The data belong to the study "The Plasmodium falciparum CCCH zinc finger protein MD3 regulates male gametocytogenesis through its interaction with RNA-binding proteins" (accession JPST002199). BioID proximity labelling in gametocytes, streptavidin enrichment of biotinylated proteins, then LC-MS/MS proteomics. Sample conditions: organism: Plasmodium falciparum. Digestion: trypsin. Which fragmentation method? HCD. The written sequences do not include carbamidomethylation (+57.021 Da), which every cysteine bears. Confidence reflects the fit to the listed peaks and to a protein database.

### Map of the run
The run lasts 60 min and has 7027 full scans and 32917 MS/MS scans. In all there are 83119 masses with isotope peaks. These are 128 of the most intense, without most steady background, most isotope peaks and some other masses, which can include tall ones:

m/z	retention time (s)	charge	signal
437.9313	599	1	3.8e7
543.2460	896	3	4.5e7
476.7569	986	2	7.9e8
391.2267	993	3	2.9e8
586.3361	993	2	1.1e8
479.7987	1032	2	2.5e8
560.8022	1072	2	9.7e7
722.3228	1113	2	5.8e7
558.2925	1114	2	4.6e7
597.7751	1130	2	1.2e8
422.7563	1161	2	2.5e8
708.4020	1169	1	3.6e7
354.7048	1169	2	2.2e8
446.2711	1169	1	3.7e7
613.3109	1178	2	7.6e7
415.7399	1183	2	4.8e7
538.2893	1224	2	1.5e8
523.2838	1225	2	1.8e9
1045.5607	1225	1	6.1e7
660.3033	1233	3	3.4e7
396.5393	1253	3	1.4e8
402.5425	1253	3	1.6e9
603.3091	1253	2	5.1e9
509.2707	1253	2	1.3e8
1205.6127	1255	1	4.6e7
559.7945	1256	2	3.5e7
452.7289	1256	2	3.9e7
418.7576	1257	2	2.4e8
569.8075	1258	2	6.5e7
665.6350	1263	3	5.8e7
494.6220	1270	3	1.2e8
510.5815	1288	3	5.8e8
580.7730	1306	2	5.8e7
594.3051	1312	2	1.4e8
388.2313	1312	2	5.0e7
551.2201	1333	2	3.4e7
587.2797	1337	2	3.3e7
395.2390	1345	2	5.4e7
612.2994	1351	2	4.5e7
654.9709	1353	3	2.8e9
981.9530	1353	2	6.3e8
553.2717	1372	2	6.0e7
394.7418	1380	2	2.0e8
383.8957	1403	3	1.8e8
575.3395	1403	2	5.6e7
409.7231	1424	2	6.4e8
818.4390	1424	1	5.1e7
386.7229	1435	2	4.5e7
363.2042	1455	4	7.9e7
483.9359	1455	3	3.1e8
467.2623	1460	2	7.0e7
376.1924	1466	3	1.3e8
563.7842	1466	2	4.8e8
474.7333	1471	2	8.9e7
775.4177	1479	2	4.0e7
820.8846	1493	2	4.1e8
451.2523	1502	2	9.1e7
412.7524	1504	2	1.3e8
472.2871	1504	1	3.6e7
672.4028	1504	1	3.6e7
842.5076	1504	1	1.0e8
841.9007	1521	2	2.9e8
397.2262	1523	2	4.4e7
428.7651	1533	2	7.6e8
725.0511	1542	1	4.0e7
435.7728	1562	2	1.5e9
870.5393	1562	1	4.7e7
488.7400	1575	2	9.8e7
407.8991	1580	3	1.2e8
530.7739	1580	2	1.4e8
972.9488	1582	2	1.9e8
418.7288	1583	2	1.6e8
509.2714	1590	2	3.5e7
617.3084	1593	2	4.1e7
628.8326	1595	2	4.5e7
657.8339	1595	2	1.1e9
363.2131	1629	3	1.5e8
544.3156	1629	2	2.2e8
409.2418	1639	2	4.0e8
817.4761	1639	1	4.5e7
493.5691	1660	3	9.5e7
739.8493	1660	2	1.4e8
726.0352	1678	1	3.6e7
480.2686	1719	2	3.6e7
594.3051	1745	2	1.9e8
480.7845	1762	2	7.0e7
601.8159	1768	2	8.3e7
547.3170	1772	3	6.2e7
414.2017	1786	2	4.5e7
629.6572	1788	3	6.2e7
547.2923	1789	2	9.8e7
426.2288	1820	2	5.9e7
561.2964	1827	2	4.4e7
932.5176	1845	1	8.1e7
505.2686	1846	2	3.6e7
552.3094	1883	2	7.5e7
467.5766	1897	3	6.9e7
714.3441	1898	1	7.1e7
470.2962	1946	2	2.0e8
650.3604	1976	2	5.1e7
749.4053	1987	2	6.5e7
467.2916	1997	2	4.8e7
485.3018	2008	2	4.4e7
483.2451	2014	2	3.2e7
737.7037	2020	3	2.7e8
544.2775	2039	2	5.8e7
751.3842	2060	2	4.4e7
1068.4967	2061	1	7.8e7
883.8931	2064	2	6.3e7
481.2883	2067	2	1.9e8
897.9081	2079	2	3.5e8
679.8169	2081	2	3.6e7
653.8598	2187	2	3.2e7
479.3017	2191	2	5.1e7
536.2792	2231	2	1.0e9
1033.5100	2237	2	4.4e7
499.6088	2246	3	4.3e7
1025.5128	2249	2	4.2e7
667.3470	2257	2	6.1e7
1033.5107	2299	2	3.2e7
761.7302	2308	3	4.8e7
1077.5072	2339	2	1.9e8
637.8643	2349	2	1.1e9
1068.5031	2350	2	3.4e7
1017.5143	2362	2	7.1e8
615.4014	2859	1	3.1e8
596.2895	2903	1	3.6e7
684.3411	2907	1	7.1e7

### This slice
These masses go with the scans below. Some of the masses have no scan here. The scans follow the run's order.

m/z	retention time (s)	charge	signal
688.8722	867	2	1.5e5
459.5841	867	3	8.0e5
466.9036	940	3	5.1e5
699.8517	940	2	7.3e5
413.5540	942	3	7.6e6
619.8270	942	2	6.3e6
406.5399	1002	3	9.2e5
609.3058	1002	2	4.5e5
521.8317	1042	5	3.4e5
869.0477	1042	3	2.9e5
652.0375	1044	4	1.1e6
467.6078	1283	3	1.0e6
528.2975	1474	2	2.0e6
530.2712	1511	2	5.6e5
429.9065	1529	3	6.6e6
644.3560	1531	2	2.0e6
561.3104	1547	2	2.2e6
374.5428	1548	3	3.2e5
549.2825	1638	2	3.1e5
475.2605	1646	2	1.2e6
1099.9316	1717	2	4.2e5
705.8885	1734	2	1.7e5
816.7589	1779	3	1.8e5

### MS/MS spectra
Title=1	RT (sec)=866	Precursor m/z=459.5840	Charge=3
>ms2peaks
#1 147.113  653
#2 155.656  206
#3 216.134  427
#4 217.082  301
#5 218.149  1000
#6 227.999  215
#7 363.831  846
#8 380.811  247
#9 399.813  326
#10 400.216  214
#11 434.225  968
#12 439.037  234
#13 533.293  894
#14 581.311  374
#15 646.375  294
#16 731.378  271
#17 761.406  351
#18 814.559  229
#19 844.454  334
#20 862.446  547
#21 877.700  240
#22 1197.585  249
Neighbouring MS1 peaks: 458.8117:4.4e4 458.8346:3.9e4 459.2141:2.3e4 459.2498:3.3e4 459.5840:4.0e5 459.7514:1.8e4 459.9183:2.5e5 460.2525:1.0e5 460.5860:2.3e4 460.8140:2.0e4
Assignments: y1 (147.113); b2 (216.134); int TD (217.082); y2 (218.149); y4 (434.225); y5 (533.293); y11^2 (581.311); y6 (646.375); b7 (731.378); y7 (761.406); b8 (844.454); y8 (862.446)
Ranking:
- SKNGKTDIVSEAK 99%

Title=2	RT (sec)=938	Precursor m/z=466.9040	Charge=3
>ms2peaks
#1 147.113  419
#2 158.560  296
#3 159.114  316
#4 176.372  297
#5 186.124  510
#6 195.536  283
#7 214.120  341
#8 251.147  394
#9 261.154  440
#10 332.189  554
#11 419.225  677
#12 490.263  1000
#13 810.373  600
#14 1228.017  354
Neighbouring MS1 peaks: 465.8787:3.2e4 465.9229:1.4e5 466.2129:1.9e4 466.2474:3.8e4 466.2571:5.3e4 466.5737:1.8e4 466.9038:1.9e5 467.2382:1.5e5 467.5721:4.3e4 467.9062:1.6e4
Assignments: y1 (147.113); a2 (186.124); b2 (214.120); y2 (261.154); y3 (332.189); y4 (419.225); y5 (490.263); b8 (810.373)
Ranking:
- NVIHGSDSVASANK 99%

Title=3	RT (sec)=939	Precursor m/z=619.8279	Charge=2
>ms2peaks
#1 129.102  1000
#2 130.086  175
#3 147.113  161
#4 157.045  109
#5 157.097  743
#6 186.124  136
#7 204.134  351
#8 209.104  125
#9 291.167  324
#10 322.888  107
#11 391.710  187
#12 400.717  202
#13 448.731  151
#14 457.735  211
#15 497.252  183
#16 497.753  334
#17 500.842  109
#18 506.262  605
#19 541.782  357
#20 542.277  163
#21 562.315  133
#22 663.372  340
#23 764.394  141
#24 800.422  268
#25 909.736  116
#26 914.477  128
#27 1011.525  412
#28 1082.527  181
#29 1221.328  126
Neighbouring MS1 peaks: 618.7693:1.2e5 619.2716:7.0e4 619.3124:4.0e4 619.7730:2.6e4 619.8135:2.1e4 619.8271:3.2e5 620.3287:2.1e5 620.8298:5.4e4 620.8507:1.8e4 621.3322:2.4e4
Assignments: a2 (129.102); y1-NH3 (130.086); y1 (147.113); b2 (157.097); y2-H2O (186.124); y2 (204.134); y3 (291.167); y8-H2O^2 (391.710); y8^2 (400.717); y9-H2O^2 (448.731); y9^2 (457.735); y10-H2O^2 (497.252); y10-NH3^2 (497.753); y10^2 (506.262); y11^2 (541.782); y6 (562.315); y7 (663.372); y8 (800.422); y9 (914.477); y10 (1011.525)
Ranking:
- GVAPNHTSLASGK 99%

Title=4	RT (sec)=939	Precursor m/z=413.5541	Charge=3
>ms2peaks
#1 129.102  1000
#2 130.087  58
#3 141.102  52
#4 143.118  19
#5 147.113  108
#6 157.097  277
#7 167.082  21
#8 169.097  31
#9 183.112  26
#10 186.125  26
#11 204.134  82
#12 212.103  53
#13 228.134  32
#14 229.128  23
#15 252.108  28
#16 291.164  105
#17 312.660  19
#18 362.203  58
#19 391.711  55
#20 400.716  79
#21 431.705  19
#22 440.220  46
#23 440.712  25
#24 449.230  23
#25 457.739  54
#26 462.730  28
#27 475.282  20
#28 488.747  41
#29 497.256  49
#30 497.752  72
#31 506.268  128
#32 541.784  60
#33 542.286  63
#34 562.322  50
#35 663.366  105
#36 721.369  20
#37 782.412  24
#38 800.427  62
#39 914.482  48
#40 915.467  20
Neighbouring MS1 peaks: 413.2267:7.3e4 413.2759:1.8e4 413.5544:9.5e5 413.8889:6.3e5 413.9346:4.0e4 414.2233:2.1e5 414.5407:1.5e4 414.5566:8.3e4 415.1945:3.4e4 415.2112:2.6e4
The same neutral mass as scan 3, at another charge and at about the same time. Shared peaks include scan 3's y3, y6, y7, y8, y8^2, y9^2, y10^2 and y11^2.
Assignments: a2 (129.102); y1-NH3 (130.087); int AP-CO (141.102); y1 (147.113); b2 (157.097); int AP (169.097); y2-H2O (186.125); y2 (204.134); int PN (212.103); b3 (228.134); int NH (252.108); y3 (291.164); y4 (362.203); y8-H2O^2 (391.711); y8^2 (400.716); y9-NH3^2 (449.230); y9^2 (457.739); y5 (475.282); y10-H2O^2 (497.256); y10-NH3^2 (497.752); y10^2 (506.268); y11^2 (541.784); y11^2 iso1 (542.286); y6 (562.322); y7 (663.366); y8-H2O (782.412); y8 (800.427)
Ranking:
- GVAPNHTSLASGK 99%

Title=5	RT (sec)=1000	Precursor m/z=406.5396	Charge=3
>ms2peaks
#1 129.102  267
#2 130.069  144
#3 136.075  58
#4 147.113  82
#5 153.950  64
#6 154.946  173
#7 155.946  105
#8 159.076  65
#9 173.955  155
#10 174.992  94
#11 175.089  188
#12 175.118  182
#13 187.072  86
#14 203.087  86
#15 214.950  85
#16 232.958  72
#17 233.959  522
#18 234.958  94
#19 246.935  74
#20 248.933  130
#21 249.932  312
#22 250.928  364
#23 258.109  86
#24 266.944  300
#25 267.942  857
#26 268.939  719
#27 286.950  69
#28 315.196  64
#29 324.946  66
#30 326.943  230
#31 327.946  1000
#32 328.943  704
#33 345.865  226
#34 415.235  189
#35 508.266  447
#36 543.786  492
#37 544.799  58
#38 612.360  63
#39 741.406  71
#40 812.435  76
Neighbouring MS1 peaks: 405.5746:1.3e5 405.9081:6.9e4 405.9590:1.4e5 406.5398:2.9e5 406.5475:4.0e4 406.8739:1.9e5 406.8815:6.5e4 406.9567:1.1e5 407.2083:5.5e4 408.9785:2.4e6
Assignments: a2 (175.089); y1 (175.118); b2 (203.087); int AGE (258.109); y5^2 (315.196); y7^2 (415.235); y9^2 (508.266); y10^2 (543.786); y5-NH3 (612.360); y6-NH3 (741.406); y7-NH3 (812.435)
Ranking:
- MAGEAEANLRR 99%

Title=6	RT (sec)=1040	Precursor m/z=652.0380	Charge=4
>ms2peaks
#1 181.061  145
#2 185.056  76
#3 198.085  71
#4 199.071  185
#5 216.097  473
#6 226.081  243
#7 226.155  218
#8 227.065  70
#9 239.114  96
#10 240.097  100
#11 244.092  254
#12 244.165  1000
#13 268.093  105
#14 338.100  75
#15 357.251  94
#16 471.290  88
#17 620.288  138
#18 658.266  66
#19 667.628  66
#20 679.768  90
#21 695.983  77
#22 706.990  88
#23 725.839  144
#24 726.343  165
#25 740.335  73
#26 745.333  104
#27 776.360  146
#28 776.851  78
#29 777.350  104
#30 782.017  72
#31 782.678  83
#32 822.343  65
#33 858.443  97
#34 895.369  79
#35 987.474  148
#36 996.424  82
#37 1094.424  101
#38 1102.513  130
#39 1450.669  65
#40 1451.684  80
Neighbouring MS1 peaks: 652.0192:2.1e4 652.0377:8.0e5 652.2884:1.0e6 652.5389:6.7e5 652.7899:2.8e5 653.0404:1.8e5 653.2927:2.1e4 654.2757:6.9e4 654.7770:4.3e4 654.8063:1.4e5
Assignments: a2 (216.097); b2-H2O (226.081); y2-H2O (226.155); b2-NH3 (227.065); int TH (239.114); b2 (244.092); y2 (244.165); y3 (357.251); y4 (471.290); y10^2 (620.288); y18^3 (706.990); y12^2 (725.839); y12^2 iso1 (726.343); y19^3 (745.333); y13^2 (776.360); y7 (858.443); y8 (987.474); y9 (1102.513); y12 (1450.669); y12 iso1 (1451.684)
Ranking:
- NEQDTNNTHTPNHDEYSHNLPK 99%

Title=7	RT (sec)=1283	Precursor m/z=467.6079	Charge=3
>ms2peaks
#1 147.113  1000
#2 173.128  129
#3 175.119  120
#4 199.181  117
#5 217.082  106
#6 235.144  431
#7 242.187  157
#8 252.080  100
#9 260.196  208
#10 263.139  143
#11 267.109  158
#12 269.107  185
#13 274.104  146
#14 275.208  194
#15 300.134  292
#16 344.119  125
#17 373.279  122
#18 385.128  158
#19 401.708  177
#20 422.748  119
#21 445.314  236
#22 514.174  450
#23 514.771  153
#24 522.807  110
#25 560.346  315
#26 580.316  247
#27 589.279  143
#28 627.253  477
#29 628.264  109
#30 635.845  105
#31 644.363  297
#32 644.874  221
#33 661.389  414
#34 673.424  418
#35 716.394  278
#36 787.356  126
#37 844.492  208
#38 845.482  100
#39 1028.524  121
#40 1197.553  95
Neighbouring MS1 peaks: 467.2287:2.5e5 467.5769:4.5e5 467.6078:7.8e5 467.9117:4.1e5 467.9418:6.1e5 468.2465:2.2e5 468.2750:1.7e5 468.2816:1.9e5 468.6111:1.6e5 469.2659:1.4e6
Assignments: y1 (147.113); b2 (242.187); y2 (260.196); int NND (344.119); y3 (373.279); y7^2 (422.748); b9^2 (514.771); y9^2 (522.807); y10^2 (580.316); y11-NH3^2 (635.845); y11^2 (644.363); y6 (716.394); y7 (844.492); b9 (1028.524)
Ranking:
- IKDSIKNNDLLK 99%
Probably mixed in: SCHELITDGLKK (3+), giving y2 (275.208); b3 (385.128); y4 (445.314); b4 (514.174); b5 (627.253); y6 (661.389)

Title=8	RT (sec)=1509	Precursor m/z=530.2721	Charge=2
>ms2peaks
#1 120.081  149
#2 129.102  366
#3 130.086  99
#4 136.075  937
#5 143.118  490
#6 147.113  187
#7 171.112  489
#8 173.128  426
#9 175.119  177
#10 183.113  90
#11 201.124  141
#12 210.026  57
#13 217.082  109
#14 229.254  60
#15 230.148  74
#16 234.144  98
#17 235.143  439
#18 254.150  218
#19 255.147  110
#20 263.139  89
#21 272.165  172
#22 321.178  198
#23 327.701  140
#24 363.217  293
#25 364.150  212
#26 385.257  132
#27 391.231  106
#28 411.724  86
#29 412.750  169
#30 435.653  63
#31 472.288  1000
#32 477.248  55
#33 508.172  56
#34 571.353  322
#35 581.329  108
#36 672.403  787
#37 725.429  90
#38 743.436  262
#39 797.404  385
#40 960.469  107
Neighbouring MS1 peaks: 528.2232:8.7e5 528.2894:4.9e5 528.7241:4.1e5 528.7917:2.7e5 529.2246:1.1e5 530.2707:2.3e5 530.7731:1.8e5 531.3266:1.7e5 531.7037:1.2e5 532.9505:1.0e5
Assignments: immonium F (120.081); y1-H2O (129.102); y1-NH3 (130.086); immonium Y (136.075); y1 (147.113); y2 (234.144); a2 (235.143); b2 (263.139); y3 (321.178); int SEF (364.150); y5 (581.329); y7 (797.404); y8 (960.469)
Ranking:
- VYSEFISSK 99%

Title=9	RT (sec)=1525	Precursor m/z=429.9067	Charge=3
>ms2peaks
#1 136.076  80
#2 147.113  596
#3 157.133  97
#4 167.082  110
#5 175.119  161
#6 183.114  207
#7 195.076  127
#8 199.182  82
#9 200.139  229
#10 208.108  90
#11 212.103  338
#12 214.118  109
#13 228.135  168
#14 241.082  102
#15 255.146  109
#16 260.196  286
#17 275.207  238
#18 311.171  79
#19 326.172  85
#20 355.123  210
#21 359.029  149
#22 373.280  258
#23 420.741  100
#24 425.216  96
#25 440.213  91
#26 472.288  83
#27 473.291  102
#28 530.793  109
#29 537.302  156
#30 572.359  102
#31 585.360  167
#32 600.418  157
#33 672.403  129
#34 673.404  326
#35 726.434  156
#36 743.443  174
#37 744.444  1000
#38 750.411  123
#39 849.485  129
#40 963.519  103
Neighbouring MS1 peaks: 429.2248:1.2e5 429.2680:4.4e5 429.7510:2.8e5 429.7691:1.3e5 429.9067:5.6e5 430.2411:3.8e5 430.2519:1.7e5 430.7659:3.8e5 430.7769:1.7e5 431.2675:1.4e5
Assignments: y1 (147.113); a2 (200.139); b2 (228.135); y2 (275.207); int PNV (311.171); int NPNV (425.216); y9^2 (530.793); y4 (537.302); y6 (750.411); y7 (849.485); y8 (963.519)
Ranking:
- INPNVNVFDKK 99%

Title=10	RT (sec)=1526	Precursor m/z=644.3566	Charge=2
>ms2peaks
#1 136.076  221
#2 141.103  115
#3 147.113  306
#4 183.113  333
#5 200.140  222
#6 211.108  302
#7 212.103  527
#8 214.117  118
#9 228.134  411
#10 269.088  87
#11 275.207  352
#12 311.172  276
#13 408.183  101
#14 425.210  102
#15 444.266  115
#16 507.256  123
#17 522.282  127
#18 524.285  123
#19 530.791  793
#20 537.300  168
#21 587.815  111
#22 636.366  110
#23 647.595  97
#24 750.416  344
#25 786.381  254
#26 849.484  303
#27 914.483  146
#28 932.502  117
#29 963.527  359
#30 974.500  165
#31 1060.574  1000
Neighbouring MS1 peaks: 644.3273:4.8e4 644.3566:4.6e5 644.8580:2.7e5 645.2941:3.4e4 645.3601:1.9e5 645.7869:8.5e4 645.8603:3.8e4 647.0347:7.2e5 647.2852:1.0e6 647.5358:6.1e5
Same neutral mass as scan 9, in a different charge state and at about the same time. Recurring here: scan 9's b2, y1, y2, y4, y6, y7, y8 and y9^2.
Assignments: y1 (147.113); a2 (200.140); b2-NH3 (211.108); int NP (212.103); int NV (214.117); b2 (228.134); y2 (275.207); int PNV (311.172); y9-NH3^2 (522.282); int PNVNV (524.285); y9^2 (530.791); y4 (537.300); y10^2 (587.815); y5 (636.366); y6 (750.416); y7 (849.484); y8 (963.527); y9 (1060.574)
Ranking:
- INPNVNVFDKK 99%

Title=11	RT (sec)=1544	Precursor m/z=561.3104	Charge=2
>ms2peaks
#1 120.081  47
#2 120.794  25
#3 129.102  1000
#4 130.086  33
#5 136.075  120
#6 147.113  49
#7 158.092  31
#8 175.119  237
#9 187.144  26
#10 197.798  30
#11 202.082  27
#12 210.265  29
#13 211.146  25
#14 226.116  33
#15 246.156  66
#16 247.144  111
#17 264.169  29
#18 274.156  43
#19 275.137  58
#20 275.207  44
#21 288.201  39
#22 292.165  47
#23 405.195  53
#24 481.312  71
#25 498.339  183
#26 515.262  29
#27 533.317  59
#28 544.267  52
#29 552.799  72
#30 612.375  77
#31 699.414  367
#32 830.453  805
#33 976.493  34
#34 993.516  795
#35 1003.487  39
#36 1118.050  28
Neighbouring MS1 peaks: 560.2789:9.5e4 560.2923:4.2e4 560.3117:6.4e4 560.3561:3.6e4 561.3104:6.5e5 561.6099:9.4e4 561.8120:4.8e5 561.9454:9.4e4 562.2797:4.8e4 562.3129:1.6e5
Assignments: immonium Y (136.075); y1-NH3 (158.092); y1 (175.119); int SN (202.082); a2 (264.169); b2-H2O (274.156); b2-NH3 (275.137); y2 (288.201); b2 (292.165); b3-H2O (405.195); y4-NH3 (481.312); y4 (498.339); prec-NH3^2 (552.799); y5 (612.375); y6 (699.414); y7 (830.453); y8-NH3 (976.493); y8 (993.516)
Ranking:
- KYMSNPLLR 99%

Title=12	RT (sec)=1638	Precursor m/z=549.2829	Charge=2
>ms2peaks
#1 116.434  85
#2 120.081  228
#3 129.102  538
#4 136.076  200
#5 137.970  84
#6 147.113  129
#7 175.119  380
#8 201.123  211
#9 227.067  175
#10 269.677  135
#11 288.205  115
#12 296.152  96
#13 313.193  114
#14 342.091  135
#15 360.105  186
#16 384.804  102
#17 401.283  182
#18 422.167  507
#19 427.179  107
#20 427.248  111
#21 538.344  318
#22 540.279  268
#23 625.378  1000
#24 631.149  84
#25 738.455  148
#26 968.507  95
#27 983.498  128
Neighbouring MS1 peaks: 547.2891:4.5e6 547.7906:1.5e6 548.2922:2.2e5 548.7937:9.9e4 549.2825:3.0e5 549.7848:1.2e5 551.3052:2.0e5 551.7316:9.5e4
Assignments: y1 (175.119); int IS (201.123); b2-H2O (227.067); y4^2 (269.677); y2 (288.205); y5^2 (313.193); b3-H2O (342.091); b3 (360.105); y3 (401.283); y7^2 (427.248); y4 (538.344); prec-H2O^2 (540.279); y5 (625.378); y6 (738.455); y8 (968.507)
Ranking:
- EDDISHILR 99%

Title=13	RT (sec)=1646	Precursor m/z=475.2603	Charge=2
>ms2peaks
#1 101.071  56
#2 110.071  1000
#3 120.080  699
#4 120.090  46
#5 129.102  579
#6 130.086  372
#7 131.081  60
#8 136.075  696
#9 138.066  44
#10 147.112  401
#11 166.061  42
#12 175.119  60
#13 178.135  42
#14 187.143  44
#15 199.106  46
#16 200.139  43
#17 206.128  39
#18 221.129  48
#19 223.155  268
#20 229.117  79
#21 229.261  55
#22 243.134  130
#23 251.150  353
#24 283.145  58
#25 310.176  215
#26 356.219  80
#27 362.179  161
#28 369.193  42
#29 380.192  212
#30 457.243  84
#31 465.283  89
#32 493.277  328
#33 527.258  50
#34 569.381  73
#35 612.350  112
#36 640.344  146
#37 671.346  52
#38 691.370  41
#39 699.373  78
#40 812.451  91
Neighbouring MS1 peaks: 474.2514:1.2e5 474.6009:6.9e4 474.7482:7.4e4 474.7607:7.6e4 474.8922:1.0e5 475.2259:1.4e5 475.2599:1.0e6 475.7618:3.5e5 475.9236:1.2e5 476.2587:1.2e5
Assignments: immonium H (110.071); immonium F (120.080); y1-H2O (129.102); y1-NH3 (130.086); immonium Y (136.075); y1 (147.112); a2 (223.155); int LE (243.134); b2 (251.150); y2 (310.176); int LEI (356.219); b3-H2O (362.179); b3 (380.192); y3 (457.243); a4 (465.283); b4 (493.277); a5 (612.350); b5 (640.344); y5 (699.373); y6 (812.451)
Ranking:
- HLEIFYK 99%

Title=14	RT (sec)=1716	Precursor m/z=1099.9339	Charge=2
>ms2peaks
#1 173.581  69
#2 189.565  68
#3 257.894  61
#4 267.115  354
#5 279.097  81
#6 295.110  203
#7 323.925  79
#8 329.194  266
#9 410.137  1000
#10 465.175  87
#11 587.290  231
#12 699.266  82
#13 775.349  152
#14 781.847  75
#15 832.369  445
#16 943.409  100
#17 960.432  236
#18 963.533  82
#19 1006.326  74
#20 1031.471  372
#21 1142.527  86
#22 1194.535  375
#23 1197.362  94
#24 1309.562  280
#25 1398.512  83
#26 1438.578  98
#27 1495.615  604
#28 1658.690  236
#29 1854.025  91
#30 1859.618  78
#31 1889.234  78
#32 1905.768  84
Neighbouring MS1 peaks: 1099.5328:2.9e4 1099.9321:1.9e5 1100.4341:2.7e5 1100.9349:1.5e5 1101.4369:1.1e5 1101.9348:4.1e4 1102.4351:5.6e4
Assignments: a2 (267.115); int YD (279.097); b2 (295.110); y3 (329.194); b3 (410.137); y7 (587.290); y9 (775.349); y10 (832.369); y11-NH3 (943.409); y11 (960.432); y12 (1031.471); y13 (1194.535); y14 (1309.562); y16 (1495.615); y17 (1658.690)
Ranking:
- MYDMYGEDYAQGGMGGGSPGR 99%

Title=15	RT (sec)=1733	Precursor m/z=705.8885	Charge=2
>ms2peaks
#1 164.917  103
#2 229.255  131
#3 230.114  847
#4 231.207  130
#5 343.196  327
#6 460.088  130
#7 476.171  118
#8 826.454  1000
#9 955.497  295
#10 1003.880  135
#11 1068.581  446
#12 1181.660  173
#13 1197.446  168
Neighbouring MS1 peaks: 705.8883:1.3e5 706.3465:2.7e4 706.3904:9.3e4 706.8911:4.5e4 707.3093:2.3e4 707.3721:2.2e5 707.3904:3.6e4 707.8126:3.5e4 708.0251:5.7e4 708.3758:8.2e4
Assignments: b2 (230.114); b3 (343.196); y6 (826.454); y8 (1068.581); y9 (1181.660)
Ranking:
- QTLEILKYM[Oxidation]QK 90%

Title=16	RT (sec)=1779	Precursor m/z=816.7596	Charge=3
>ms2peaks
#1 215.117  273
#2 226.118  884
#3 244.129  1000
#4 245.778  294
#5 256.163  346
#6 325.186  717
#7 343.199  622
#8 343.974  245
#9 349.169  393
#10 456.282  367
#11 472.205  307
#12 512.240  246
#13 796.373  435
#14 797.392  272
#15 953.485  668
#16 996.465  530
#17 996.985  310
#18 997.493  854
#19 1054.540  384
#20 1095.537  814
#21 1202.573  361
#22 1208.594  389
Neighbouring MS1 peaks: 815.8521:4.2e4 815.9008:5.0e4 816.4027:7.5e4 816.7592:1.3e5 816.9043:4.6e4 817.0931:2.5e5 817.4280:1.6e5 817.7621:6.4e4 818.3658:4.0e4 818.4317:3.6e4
Assignments: b2-H2O (226.118); b2 (244.129); b3-H2O (325.186); b3 (343.199); y3 (349.169); b4 (456.282); y4 (512.240); y7 (796.373); y18^2 (953.485); y9 (996.465); y19^2 (996.985); y10 (1095.537); y11 (1208.594)
Ranking:
- DKVLSPVDSGNKLVAEGNLYSDK 90%

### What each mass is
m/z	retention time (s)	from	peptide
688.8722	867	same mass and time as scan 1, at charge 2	SKNGKTDIVSEAK
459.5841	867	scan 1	SKNGKTDIVSEAK
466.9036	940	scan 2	NVIHGSDSVASANK
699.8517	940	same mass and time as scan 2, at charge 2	NVIHGSDSVASANK
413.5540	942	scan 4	GVAPNHTSLASGK
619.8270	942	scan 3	GVAPNHTSLASGK
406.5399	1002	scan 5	MAGEAEANLRR
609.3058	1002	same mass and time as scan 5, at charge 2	MAGEAEANLRR
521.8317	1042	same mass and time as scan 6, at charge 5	NEQDTNNTHTPNHDEYSHNLPK
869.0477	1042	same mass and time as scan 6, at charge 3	NEQDTNNTHTPNHDEYSHNLPK
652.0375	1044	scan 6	NEQDTNNTHTPNHDEYSHNLPK
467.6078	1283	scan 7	IKDSIKNNDLLK
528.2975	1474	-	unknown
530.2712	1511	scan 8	VYSEFISSK
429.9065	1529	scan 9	INPNVNVFDKK
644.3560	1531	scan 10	INPNVNVFDKK
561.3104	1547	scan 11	KYMSNPLLR
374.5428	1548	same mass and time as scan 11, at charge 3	KYMSNPLLR
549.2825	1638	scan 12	EDDISHILR
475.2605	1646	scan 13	HLEIFYK
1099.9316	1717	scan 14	MYDMYGEDYAQGGMGGGSPGR
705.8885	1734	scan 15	QTLEILKYM[Oxidation]QK
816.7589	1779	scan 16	DKVLSPVDSGNKLVAEGNLYSDK